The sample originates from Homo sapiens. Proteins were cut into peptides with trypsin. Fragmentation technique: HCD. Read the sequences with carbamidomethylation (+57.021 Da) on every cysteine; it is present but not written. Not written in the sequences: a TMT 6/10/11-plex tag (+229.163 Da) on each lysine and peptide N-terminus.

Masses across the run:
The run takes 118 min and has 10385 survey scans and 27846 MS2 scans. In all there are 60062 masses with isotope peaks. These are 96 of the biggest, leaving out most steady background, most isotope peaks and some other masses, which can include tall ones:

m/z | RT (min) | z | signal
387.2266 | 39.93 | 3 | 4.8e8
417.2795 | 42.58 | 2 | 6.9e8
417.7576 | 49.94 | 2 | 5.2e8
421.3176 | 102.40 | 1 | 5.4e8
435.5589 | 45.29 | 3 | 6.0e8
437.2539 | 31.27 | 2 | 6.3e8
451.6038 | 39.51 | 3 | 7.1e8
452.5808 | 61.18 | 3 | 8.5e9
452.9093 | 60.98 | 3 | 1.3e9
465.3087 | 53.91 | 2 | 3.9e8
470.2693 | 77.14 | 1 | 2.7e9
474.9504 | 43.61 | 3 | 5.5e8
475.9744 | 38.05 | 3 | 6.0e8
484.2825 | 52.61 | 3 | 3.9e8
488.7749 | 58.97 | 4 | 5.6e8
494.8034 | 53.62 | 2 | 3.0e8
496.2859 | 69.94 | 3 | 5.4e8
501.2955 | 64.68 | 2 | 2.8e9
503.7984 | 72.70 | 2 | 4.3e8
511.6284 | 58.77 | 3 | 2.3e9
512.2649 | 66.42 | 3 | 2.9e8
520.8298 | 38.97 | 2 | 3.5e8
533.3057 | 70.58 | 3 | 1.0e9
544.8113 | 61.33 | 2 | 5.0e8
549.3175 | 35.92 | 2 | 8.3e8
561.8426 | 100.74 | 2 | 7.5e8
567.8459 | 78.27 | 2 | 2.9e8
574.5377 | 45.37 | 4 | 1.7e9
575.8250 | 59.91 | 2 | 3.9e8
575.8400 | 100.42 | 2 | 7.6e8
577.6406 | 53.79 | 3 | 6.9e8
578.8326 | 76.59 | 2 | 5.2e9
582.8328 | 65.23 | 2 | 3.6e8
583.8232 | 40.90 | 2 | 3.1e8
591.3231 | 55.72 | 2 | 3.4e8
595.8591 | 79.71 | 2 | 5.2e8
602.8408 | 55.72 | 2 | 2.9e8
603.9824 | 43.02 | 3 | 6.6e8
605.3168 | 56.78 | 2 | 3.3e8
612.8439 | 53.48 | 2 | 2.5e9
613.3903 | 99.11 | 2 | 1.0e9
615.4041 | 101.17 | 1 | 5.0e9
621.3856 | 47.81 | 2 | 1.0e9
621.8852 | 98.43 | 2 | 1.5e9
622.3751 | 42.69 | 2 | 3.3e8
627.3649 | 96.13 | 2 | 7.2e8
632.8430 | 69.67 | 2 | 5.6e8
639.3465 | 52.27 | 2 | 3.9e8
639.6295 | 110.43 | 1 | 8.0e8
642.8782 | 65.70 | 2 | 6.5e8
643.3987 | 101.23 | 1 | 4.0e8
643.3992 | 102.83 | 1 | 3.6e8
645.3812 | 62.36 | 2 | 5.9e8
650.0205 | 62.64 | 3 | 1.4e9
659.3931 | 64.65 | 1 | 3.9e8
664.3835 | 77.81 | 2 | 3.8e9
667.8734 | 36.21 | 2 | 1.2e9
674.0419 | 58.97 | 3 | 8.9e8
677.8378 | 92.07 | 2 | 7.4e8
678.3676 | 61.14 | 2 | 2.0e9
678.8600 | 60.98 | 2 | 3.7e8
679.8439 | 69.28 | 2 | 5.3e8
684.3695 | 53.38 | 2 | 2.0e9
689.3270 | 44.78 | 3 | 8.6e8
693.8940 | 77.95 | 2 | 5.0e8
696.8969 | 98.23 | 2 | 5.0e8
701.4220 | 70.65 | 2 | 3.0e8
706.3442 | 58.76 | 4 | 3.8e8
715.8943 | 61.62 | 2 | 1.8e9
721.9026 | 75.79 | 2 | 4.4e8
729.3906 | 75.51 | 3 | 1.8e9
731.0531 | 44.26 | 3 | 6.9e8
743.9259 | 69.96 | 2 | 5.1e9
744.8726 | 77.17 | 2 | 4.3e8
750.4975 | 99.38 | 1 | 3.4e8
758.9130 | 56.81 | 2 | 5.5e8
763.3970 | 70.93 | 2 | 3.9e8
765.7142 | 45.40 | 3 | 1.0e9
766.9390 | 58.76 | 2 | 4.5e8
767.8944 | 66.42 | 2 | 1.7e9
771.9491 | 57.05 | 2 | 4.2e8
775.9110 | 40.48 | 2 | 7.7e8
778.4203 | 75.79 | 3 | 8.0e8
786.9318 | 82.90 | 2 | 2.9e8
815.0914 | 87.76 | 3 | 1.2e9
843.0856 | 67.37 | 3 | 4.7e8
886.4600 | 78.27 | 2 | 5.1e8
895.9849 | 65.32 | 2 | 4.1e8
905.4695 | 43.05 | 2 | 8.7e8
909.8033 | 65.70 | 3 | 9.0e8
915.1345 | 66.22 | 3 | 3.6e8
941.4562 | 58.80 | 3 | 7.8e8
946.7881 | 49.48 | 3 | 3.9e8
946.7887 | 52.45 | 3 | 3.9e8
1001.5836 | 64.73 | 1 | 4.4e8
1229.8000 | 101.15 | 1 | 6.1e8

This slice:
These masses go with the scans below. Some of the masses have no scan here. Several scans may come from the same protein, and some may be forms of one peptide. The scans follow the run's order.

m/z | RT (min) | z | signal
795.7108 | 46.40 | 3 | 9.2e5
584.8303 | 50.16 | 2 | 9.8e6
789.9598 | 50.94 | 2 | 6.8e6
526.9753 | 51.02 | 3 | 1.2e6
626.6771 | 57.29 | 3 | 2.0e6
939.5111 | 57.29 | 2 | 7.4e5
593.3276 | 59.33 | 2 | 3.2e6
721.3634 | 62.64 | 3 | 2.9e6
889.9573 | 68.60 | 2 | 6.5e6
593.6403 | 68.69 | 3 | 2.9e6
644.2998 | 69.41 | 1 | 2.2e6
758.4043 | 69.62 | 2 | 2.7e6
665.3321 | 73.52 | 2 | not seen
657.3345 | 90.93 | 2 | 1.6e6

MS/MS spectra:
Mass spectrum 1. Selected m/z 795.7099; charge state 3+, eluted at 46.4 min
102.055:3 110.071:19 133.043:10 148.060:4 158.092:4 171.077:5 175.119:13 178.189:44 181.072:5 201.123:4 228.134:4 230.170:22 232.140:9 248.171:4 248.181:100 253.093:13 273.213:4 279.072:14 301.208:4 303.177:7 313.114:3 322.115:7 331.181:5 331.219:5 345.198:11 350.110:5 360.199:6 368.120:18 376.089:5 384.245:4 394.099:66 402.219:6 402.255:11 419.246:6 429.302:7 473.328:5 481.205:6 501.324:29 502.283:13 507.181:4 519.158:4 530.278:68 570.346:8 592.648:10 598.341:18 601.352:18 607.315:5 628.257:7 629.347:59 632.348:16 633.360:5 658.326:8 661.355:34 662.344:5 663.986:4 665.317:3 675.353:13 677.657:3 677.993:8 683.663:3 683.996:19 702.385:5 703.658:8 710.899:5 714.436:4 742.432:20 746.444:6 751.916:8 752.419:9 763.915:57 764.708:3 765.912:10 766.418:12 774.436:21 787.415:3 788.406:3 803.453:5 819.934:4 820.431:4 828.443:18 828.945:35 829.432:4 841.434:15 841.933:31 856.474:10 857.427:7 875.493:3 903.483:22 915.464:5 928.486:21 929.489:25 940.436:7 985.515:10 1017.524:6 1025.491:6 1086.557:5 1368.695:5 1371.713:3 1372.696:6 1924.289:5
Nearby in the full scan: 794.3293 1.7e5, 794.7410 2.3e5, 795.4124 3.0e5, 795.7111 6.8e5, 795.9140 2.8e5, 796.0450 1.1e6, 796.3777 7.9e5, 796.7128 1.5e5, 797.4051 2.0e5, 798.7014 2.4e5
Assignments: no ion series assigned
Likeliest peptide: no confident match

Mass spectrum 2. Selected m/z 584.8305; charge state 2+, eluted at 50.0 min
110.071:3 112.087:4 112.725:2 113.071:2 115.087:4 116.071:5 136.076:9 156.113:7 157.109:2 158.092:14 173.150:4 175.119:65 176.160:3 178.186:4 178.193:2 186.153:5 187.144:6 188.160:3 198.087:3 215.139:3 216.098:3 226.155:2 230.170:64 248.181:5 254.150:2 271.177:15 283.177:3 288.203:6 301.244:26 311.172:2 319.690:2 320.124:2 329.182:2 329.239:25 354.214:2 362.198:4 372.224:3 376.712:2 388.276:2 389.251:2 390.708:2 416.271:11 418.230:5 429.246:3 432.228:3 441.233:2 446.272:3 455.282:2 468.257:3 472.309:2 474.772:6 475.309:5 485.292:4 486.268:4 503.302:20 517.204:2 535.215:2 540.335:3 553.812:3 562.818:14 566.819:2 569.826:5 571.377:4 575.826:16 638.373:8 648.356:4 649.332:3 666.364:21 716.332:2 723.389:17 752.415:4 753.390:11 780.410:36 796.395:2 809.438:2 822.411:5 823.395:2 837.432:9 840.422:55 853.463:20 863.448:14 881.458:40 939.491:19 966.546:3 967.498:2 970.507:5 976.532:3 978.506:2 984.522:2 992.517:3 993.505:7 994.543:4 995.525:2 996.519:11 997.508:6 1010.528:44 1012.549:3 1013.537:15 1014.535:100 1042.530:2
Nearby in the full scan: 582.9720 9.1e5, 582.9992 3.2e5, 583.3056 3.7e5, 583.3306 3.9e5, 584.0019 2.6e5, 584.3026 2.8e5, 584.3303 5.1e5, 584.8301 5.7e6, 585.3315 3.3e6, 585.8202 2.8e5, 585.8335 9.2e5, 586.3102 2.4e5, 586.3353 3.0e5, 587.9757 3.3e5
Assignments: 175.119 is y1; 230.170 is cleaved tag; 840.422 is y8; 881.458 is b7; 780.410 is b6; 301.244 is a1; 329.239 is b1; 666.364 is b4; 503.302 is b3; 853.463 is a7; 723.389 is b5; 575.826 is prec-H2O(2+); 271.177 is y2-NH3; 158.092 is y1-NH3; 863.448 is b7-H2O; 416.271 is b2; 753.390 is y7; 136.076 is immonium Y; 638.373 is a4; 288.203 is y2; 187.144 is int(TL-CO); 822.411 is y8-H2O; 475.309 is a3; 486.268 is y5-NH3; 112.087 is immonium R-NH3; 648.356 is b4-H2O; 485.292 is b3-H2O; 752.415 is a6; 994.543 is b8; 429.246 is y4-NH3; 215.139 is int(TL); 372.224 is y3-NH3; 216.098 is int(GGT); 966.546 is a8; 198.087 is int(GGT-H2O); 649.332 is y6-NH3; 446.272 is y4; 976.532 is b8-H2O; 157.109 is y1-H2O; 388.276 is a2; 823.395 is y8-NH3; 389.251 is y3; 329.182 is int(GGTL)
Likeliest peptide: VSSYGGTLR
Confidence: 0.99

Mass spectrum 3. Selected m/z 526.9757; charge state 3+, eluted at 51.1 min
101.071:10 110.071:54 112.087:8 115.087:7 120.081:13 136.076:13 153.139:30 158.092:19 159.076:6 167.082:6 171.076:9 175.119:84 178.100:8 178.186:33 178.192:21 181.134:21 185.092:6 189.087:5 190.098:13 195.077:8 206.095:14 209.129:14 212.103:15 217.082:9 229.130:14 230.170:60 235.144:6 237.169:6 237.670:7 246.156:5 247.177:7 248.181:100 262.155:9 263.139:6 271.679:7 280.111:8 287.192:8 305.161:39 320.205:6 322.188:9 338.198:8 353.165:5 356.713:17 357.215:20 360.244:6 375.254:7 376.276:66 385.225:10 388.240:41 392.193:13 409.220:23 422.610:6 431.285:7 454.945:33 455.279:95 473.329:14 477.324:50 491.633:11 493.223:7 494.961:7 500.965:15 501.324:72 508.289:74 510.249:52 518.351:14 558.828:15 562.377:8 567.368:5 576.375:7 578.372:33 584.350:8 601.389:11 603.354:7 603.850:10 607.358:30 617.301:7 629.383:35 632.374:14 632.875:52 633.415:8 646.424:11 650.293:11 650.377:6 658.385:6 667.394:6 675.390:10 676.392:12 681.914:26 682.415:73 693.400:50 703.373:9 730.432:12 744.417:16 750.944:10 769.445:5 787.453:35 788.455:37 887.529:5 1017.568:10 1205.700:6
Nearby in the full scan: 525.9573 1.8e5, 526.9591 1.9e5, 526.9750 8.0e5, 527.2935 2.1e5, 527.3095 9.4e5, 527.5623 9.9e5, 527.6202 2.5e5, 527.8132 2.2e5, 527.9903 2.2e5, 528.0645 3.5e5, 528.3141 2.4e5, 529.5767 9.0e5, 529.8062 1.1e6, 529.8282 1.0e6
Assignments: 501.324 is b3; 376.276 is y1; 230.170 is cleaved tag; 477.324 is y2; 693.400 is y4; 388.240 is b2; 787.453 is b6; 629.383 is b4; 578.372 is y3; 473.329 is a3; 730.432 is b5; 601.389 is a4; 101.071 is immonium Q; 675.390 is y4-H2O; 287.192 is b1; 338.198 is y4-H2O(2+); 360.244 is a2; 769.445 is b6-H2O
Likeliest peptide: GTIQTGVDTTK
Confidence: 0.99

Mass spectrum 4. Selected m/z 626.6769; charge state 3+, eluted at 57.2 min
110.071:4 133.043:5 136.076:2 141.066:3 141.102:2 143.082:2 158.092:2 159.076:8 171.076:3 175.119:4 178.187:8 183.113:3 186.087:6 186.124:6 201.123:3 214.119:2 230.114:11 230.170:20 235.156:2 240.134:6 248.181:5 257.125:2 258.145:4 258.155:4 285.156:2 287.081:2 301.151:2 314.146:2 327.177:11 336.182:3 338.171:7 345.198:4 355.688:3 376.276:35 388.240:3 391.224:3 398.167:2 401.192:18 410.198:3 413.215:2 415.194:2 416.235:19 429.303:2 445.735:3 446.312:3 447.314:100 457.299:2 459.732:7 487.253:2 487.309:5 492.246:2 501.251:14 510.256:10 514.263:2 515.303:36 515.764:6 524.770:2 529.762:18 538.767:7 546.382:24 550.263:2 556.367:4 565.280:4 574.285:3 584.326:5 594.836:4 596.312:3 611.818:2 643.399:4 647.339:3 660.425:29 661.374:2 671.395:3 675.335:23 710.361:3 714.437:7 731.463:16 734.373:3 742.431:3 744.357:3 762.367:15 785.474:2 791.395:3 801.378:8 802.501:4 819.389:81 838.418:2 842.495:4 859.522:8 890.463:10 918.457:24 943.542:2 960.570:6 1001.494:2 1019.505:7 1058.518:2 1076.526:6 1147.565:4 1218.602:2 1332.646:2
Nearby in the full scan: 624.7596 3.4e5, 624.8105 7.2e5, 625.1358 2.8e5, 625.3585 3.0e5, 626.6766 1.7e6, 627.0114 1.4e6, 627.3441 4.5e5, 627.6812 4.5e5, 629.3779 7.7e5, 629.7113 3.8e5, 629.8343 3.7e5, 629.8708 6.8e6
Assignments: 447.314 is y2; 819.389 is b6; 515.303 is b3; 376.276 is y1; 660.425 is y4; 546.382 is y3; 918.457 is b7; 675.335 is b4; 230.170 is cleaved tag; 416.235 is b2; 731.463 is y5; 762.367 is b5; 230.114 is int(TGA); 890.463 is a7; 159.076 is int(TG); 859.522 is y7; 801.378 is b6-H2O; 1019.505 is b8; 714.437 is y5-NH3; 186.087 is int(AN); 240.134 is int(GVT-H2O); 186.124 is int(NV-CO); 960.570 is y8; 1076.526 is b9; 133.043 is immonium C(cam); 487.309 is a3; 345.198 is b1; 842.495 is y7-NH3; 1147.565 is b10; 643.399 is y4-NH3; 802.501 is y6; 258.145 is int(GVT); 388.240 is a2; 744.357 is b5-H2O; 791.395 is a6; 141.066 is int(TG-H2O); 647.339 is a4; 201.123 is int(VT); 734.373 is a5; 183.113 is int(VT-H2O); 285.156 is int(ANV); 1218.602 is b11; 214.119 is int(NV); 257.125 is int(AAN); 301.151 is int(TGAA); 943.542 is y8-NH3; 1001.494 is b8-H2O; 314.146 is int(GAAN); 1332.646 is b12; 158.092 is int(AN-CO); 143.082 is int(AA); 1058.518 is b9-H2O; 429.303 is y2-H2O; 785.474 is y6-NH3
Likeliest peptide: DAVCSGVTGAANVAK
Confidence: 0.99

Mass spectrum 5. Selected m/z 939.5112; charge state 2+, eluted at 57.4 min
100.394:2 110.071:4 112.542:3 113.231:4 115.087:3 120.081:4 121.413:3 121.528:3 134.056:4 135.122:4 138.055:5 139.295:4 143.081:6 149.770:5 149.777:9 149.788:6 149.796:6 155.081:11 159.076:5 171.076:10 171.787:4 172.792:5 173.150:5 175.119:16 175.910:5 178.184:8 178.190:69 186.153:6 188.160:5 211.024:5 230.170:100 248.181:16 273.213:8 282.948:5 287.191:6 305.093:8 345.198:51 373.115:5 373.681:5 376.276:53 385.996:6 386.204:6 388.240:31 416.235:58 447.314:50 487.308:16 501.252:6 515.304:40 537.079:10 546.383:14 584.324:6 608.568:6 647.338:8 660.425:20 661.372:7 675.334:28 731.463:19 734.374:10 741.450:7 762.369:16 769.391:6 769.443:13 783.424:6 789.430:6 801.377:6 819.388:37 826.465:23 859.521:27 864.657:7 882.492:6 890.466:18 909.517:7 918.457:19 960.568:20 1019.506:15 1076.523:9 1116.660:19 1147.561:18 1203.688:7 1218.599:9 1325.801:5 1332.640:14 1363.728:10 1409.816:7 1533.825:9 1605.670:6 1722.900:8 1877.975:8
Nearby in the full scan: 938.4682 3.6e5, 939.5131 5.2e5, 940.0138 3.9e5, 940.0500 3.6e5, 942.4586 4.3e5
The same neutral mass as scan 4, in a different charge state and at about the same time. Shared peaks include that scan's b12, y1, y2, y3, y4, y5, y7 and y8.
Assignments: 230.170 is cleaved tag; 416.235 is b2; 376.276 is y1; 345.198 is b1; 447.314 is y2; 515.304 is b3; 819.388 is b6; 388.240 is a2; 675.334 is b4; 859.521 is y7; 960.568 is y8; 660.425 is y4; 918.457 is b7; 731.463 is y5; 1116.660 is y10; 1147.561 is b10; 890.466 is a7; 487.308 is a3; 762.369 is b5; 1019.506 is b8; 1332.640 is b12; 546.383 is y3; 1363.728 is y12; 734.374 is a5; 1076.523 is b9; 1533.825 is y14; 1218.599 is b11; 305.093 is int(CSG); 647.338 is a4; 1203.688 is y11; 801.377 is b6-H2O; 143.081 is int(AA); 159.076 is int(TG); 115.087 is int(AA-CO)
Likeliest peptide: DAVCSGVTGAANVAK
Confidence: 0.99

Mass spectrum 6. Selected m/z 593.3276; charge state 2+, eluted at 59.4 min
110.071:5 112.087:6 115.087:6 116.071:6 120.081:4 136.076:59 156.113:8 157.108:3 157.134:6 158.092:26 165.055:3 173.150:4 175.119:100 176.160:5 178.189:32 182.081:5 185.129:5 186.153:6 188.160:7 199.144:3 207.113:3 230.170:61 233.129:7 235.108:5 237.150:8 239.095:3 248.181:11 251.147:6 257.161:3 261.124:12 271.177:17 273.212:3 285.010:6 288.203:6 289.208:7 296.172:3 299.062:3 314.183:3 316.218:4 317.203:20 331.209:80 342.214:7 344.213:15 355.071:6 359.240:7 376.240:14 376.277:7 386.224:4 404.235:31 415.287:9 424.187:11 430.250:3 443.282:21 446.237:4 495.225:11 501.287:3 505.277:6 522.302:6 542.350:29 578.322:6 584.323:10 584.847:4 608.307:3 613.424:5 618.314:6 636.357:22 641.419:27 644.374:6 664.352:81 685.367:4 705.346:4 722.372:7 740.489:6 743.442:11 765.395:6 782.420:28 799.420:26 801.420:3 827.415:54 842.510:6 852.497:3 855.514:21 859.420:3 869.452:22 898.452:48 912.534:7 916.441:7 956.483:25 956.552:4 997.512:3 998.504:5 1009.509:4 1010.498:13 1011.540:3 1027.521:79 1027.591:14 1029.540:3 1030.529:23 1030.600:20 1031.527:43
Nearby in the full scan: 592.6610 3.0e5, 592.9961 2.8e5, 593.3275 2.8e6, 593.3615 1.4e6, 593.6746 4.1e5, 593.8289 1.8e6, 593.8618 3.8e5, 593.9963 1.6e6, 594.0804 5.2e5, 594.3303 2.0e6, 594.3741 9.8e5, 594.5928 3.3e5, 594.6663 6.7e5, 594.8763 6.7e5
Assignments: 175.119 is y1; 664.352 is b4; 230.170 is cleaved tag; 136.076 is immonium Y; 827.415 is b5; 898.452 is b6; 404.235 is b2; 782.420 is y6; 799.420 is a5; 158.092 is y1-NH3; 636.357 is a4; 869.452 is y7; 317.203 is b1; 271.177 is y2-NH3; 376.240 is a2; 424.187 is int(PYY); 495.225 is int(PYYA); 584.323 is prec-H2O(2+); 359.240 is y3; 289.208 is a1; 342.214 is y3-NH3; 765.395 is y6-NH3; 112.087 is immonium R-NH3; 288.203 is y2; 522.302 is y4; 505.277 is y4-NH3; 685.367 is y5; 386.224 is b2-H2O; 1011.540 is b7; 608.307 is int(PYYAL); 501.287 is b3; 157.108 is y1-H2O
Likeliest peptide: SSPYYALR
Confidence: 0.99

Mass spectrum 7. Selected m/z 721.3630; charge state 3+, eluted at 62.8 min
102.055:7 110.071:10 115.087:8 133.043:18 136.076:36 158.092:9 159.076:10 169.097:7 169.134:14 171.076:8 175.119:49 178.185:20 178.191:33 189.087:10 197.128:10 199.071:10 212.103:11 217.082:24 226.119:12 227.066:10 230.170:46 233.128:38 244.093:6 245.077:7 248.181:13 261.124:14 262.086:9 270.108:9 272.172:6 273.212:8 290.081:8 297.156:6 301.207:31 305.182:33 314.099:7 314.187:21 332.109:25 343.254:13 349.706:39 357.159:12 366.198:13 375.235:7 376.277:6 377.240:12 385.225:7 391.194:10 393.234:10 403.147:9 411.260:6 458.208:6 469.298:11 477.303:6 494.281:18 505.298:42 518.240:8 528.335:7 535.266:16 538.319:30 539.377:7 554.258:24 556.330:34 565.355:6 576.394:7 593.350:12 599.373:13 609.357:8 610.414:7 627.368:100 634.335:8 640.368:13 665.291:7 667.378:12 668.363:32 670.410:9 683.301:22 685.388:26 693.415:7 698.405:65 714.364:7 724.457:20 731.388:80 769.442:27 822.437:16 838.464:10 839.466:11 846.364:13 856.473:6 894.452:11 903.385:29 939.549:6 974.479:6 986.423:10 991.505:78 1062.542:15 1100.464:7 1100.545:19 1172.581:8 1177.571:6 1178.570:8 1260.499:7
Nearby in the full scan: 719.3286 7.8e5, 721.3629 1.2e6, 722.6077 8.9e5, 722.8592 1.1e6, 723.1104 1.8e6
Assignments: 627.368 is b5; 731.388 is y6; 991.505 is y8; 698.405 is b6; 175.119 is y1; 230.170 is cleaved tag; 233.128 is int(PY-CO); 136.076 is immonium Y; 556.330 is b4; 301.207 is b1; 538.319 is b4-H2O; 769.442 is b7; 332.109 is int(SED); 217.082 is int(SE); 1100.545 is b10; 133.043 is immonium C(cam); 535.266 is y4; 1062.542 is y9; 261.124 is int(PY); 169.134 is int(PV-CO); 366.198 is y6(2+); 599.373 is a5; 357.159 is int(PVC); 469.298 is b3; 894.452 is y7; 227.066 is int(ED-H2O); 189.087 is int(SE-CO); 199.071 is int(SE-H2O); 159.076 is int(AS); 838.464 is b8-H2O; 197.128 is int(PV); 158.092 is y1-NH3; 403.147 is int(ASED); 262.086 is int(CT); 670.410 is a6; 1178.570 is y10 isotope; 273.212 is a1; 609.357 is b5-H2O; 518.240 is y4-NH3; 634.335 is y5; 528.335 is a4; 245.077 is int(ED); 714.364 is y6-NH3; 102.055 is immonium E; 375.235 is y3; 169.097 is int(PA); 314.099 is int(SED-H2O); 856.473 is b8; 974.479 is y8-NH3; 458.208 is int(PVCT); 1177.571 is y10
Likeliest peptide: APASAAASEDAPYPVCTVR
Confidence: 0.99

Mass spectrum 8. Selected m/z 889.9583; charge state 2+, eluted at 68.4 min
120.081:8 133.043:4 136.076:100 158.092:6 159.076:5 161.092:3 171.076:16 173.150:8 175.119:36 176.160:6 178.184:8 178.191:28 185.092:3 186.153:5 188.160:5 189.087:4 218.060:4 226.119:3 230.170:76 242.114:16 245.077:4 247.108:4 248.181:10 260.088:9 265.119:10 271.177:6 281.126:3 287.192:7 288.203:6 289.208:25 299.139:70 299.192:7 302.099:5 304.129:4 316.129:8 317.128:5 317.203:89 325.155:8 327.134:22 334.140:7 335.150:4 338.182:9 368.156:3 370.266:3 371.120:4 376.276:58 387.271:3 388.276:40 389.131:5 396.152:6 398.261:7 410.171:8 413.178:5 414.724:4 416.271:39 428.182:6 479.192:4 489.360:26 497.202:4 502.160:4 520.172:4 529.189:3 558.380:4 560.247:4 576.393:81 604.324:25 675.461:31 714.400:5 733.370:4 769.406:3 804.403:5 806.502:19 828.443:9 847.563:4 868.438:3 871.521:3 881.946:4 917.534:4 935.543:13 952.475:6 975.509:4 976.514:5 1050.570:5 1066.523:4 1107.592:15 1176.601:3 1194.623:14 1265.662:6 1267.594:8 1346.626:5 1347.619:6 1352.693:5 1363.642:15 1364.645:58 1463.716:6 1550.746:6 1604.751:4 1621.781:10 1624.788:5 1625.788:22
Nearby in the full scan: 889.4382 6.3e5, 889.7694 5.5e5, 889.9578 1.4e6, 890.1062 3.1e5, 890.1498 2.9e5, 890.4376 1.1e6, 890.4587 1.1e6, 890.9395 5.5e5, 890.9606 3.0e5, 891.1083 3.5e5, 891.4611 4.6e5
Assignments: 317.203 is b1; 230.170 is cleaved tag; 388.276 is a2; 416.271 is b2; 175.119 is y1; 604.324 is y5; 289.208 is a1; 1363.642 is y12; 828.443 is b6; 120.081 is immonium F; 398.261 is b2-H2O; 288.203 is y2; 158.092 is y1-NH3; 271.177 is y2-NH3; 1347.619 is y12-NH3 isotope; 714.400 is b5; 413.178 is int(PSNN); 804.403 is y7; 1346.626 is y12-NH3; 317.128 is int(GCV); 133.043 is immonium C(cam); 975.509 is b7; 733.370 is y6; 560.247 is int(PSNNF); 387.271 is y3
Likeliest peptide: SVPSNNFAEGCVLR
Confidence: 0.99

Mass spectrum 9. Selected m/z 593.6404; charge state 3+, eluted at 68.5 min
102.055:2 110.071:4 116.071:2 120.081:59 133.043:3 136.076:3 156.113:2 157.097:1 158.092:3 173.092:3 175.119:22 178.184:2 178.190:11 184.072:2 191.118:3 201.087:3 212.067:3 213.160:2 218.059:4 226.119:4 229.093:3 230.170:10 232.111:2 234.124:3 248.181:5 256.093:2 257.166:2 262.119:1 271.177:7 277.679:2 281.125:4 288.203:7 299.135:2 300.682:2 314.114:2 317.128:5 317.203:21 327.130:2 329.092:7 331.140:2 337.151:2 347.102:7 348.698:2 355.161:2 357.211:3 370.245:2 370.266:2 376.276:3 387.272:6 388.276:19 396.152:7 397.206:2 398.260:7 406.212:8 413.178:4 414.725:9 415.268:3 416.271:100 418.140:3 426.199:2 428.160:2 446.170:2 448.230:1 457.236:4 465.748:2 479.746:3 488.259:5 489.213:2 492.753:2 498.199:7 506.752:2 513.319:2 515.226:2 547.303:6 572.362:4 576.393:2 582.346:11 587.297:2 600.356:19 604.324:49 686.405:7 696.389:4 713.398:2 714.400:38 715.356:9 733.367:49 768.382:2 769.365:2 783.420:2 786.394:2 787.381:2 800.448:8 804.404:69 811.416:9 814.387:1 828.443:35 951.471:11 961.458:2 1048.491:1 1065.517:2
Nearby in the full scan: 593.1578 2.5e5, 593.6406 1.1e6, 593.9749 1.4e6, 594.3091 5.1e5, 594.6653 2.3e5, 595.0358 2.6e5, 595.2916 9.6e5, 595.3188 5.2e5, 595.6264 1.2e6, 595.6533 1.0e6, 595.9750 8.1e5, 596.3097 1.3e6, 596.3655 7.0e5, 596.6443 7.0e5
Same neutral mass as scan 8, in a different charge state and at about the same time. Shared peaks include that scan's b5, b6, y1, y2, y3, y5, y6 and y7.
Assignments: 416.271 is b2; 804.404 is y7; 120.081 is immonium F; 733.367 is y6; 604.324 is y5; 714.400 is b5; 828.443 is b6; 175.119 is y1; 317.203 is b1; 600.356 is b4; 388.276 is a2; 582.346 is b4-H2O; 951.471 is y8; 230.170 is cleaved tag; 715.356 is y6-H2O; 811.416 is b6-NH3; 800.448 is a6; 288.203 is y2; 329.092 is int(EGC-H2O); 347.102 is int(EGC); 686.405 is a5; 398.260 is b2-H2O; 271.177 is y2-NH3; 547.303 is y4; 387.272 is y3; 317.128 is int(GCV); 572.362 is a4; 218.059 is int(GC); 281.125 is int(PSN-H2O); 696.389 is b5-H2O; 413.178 is int(PSNN); 133.043 is immonium C(cam); 158.092 is y1-NH3; 173.092 is int(AE-CO); 201.087 is int(AE); 229.093 is int(NN); 234.124 is int(NF-CO); 418.140 is int(AEGC); 370.245 is y3-NH3; 1065.517 is y9; 513.319 is b3; 102.055 is immonium E; 299.135 is int(PSN); 213.160 is int(VL); 446.170 is int(EGCV); 787.381 is y7-NH3; 587.297 is y5-NH3; 786.394 is y7-H2O; 262.119 is int(NF); 1048.491 is y9-NH3
Likeliest peptide: SVPSNNFAEGCVLR
Confidence: 0.99

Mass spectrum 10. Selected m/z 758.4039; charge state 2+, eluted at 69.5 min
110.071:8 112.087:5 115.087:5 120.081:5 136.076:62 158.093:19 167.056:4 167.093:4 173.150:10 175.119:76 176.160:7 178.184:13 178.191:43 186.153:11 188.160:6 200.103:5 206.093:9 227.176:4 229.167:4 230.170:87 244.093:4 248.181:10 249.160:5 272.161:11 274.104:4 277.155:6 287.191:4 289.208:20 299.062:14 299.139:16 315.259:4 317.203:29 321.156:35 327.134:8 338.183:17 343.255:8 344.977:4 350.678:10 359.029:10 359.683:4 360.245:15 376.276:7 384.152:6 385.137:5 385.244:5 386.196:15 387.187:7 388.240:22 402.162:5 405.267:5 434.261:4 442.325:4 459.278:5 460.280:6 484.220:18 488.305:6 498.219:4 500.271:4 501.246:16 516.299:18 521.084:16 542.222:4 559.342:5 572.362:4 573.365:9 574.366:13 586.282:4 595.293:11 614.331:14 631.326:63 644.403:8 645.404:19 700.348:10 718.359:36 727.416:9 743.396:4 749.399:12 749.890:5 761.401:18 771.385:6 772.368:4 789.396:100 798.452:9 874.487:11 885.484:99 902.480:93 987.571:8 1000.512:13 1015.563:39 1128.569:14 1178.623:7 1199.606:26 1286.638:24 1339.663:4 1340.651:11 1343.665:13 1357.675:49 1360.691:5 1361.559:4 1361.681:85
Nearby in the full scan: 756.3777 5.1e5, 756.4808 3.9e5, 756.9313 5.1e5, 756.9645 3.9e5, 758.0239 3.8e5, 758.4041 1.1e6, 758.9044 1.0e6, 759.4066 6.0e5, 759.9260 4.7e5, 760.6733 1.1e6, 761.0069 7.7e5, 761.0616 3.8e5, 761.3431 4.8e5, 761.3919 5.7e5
Assignments: 789.396 is b6; 885.484 is y7; 902.480 is b7; 230.170 is cleaved tag; 175.119 is y1; 631.326 is b4; 136.076 is immonium Y; 1015.563 is b8; 718.359 is b5; 321.156 is y2-NH3; 317.203 is b1; 1199.606 is y10; 388.240 is b2; 289.208 is a1; 158.093 is y1-NH3; 761.401 is a6; 484.220 is y3-NH3; 516.299 is b3; 338.183 is y2; 299.139 is int(YY-CO); 501.246 is y3; 360.245 is a2; 1128.569 is y9; 614.331 is y4; 1000.512 is y8; 749.399 is prec-H2O(2+); 874.487 is a7; 272.161 is int(SAL); 700.348 is b5-H2O; 727.416 is y5; 798.452 is y6; 327.134 is int(YY); 987.571 is a8; 1178.623 is b9; 387.187 is int(DSAL); 277.155 is int(LY); 488.305 is a3; 771.385 is b6-H2O; 249.160 is int(LY-CO); 385.244 is int(SALL); 402.162 is int(AQDS); 112.087 is immonium R-NH3; 749.890 is prec-NH3(2+); 200.103 is int(AQ); 274.104 is int(DSA); 227.176 is int(LL); 772.368 is b6-NH3; 244.093 is int(QD)
Likeliest peptide: SAQDSALLYYR
Confidence: 0.99

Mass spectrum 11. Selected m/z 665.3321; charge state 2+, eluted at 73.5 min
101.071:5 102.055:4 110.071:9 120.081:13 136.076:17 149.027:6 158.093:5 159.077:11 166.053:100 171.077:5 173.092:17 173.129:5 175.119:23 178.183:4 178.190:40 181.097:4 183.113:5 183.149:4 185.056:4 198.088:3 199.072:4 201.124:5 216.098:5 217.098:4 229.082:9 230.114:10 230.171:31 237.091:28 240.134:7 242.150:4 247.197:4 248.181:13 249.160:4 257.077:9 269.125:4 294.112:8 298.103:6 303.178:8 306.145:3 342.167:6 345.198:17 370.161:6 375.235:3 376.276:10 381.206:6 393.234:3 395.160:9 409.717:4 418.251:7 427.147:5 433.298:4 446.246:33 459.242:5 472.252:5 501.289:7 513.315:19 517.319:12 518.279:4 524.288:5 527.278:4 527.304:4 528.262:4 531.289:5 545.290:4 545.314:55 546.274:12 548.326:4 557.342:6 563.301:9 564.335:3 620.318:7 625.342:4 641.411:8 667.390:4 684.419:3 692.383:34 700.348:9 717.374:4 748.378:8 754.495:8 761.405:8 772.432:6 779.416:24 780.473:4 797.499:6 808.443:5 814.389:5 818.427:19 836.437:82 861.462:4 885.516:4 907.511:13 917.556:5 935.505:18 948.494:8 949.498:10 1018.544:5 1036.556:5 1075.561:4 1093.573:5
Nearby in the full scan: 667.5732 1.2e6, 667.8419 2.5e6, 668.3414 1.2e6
Assignments: 166.053 is y1; 836.437 is b6; 545.314 is b3; 692.383 is b4; 446.246 is b2; 230.171 is cleaved tag; 237.091 is y2; 779.416 is b5; 818.427 is b6-H2O; 935.505 is b7; 345.198 is b1; 173.092 is y2-CH4SO; 907.511 is a7; 120.081 is immonium F; 517.319 is a3; 159.077 is int(TG); 230.114 is y3-CH4SO; 395.160 is y4; 294.112 is y3; 761.405 is b5-H2O; 418.251 is a2; 201.124 is int(TV); 1036.556 is b8; 808.443 is a6; 1093.573 is b9; 173.129 is int(TV-CO); 1018.544 is b8-H2O; 183.113 is int(TV-H2O); 102.055 is y1-CH4SO; 1075.561 is b9-H2O; 527.304 is b3-H2O
Likeliest peptide: DTVFSGVTGAM[Oxidation]
Confidence: 0.99

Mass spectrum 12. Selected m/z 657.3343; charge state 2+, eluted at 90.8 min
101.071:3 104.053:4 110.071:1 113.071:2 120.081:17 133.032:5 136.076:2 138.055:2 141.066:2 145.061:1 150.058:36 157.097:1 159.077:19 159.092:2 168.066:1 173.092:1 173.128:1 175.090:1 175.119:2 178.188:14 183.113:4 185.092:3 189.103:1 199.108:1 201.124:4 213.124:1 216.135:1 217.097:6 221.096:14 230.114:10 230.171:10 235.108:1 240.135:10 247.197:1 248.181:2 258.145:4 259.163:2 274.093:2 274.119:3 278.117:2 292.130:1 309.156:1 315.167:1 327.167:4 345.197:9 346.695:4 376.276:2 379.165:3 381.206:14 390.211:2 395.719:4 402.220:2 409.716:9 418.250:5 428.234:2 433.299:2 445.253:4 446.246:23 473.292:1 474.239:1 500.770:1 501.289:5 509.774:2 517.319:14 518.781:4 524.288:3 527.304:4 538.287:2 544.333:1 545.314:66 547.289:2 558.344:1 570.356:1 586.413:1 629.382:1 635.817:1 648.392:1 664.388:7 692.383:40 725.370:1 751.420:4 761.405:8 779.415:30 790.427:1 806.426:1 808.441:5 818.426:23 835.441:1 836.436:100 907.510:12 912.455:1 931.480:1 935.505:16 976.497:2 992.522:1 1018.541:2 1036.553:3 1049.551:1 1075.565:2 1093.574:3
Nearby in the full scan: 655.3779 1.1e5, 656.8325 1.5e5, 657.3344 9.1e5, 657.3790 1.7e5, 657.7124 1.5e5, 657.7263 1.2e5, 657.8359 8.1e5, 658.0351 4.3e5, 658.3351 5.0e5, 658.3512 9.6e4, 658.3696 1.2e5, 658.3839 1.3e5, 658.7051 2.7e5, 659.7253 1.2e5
Against scan 11, the neutral mass is about 16.00 Da lighter. The peaks in common include that scan's b2, b3, b4, b5, b6, b7, b8 and b9. Shifted by that mass: that scan's y1 to 150.058, y2 to 221.096, y3 to 278.117, y4 to 379.165.
Assignments: 836.436 is b6; 545.314 is b3; 692.383 is b4; 150.058 is y1; 779.415 is b5; 446.246 is b2; 818.426 is b6-H2O; 159.077 is int(TG); 120.081 is immonium F; 935.505 is b7; 221.096 is y2; 517.319 is a3; 907.510 is a7; 230.171 is cleaved tag; 230.114 is int(TGA); 240.135 is int(GVT-H2O); 345.197 is b1; 761.405 is b5-H2O; 664.388 is a4; 217.097 is int(FS-H2O); 418.250 is a2; 808.441 is a6; 258.145 is int(GVT); 183.113 is int(TV-H2O); 527.304 is b3-H2O; 751.420 is a5; 201.124 is int(TV); 104.053 is immonium M; 1036.553 is b8; 274.119 is int(FSG-H2O); 379.165 is y4; 1093.574 is b9; 1018.541 is b8-H2O; 428.234 is b2-H2O; 141.066 is int(TG-H2O); 278.117 is y3; 1075.565 is b9-H2O; 145.061 is int(SG); 157.097 is int(GV); 315.167 is int(GVTG); 235.108 is int(FS); 292.130 is int(FSG); 173.128 is int(TV-CO)
Likeliest peptide: DTVFSGVTGAM
Confidence: 0.99

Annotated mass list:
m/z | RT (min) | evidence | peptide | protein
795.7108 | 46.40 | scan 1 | unassigned | -
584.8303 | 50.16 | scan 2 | VSSYGGTLR | LAMA5
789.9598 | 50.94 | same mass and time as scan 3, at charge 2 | GTIQTGVDTTK | PLIN4
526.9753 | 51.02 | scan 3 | GTIQTGVDTTK | PLIN4
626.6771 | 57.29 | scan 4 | DAVCSGVTGAANVAK | PLIN4
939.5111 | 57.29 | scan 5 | DAVCSGVTGAANVAK | PLIN4
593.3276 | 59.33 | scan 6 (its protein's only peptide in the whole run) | SSPYYALR | CRTAC1 (rests on one peptide)
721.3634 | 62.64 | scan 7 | APASAAASEDAPYPVCTVR | UBA7
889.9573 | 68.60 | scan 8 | SVPSNNFAEGCVLR | LAMA5
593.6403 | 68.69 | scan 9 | SVPSNNFAEGCVLR | LAMA5
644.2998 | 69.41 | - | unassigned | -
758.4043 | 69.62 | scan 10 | SAQDSALLYYR | LAMA5
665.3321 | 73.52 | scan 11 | DTVFSGVTGAM[Oxidation] | PLIN4
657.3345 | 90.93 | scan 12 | DTVFSGVTGAM | PLIN4

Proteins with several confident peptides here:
- Scans 2, 8, 9 and 10: 3 peptides of Laminin subunit alpha-5 (LAMA5, O15230). These scans cover residues 1705-1713, 1918-1931 and 3155-3165 of its 3695 residues.
- Scans 3, 4, 5, 11 and 12: 3 peptides of Perilipin-4 (PLIN4, Q96Q06). These scans cover residues 350-360, 797-811 and 995-1005 of its 1371 residues.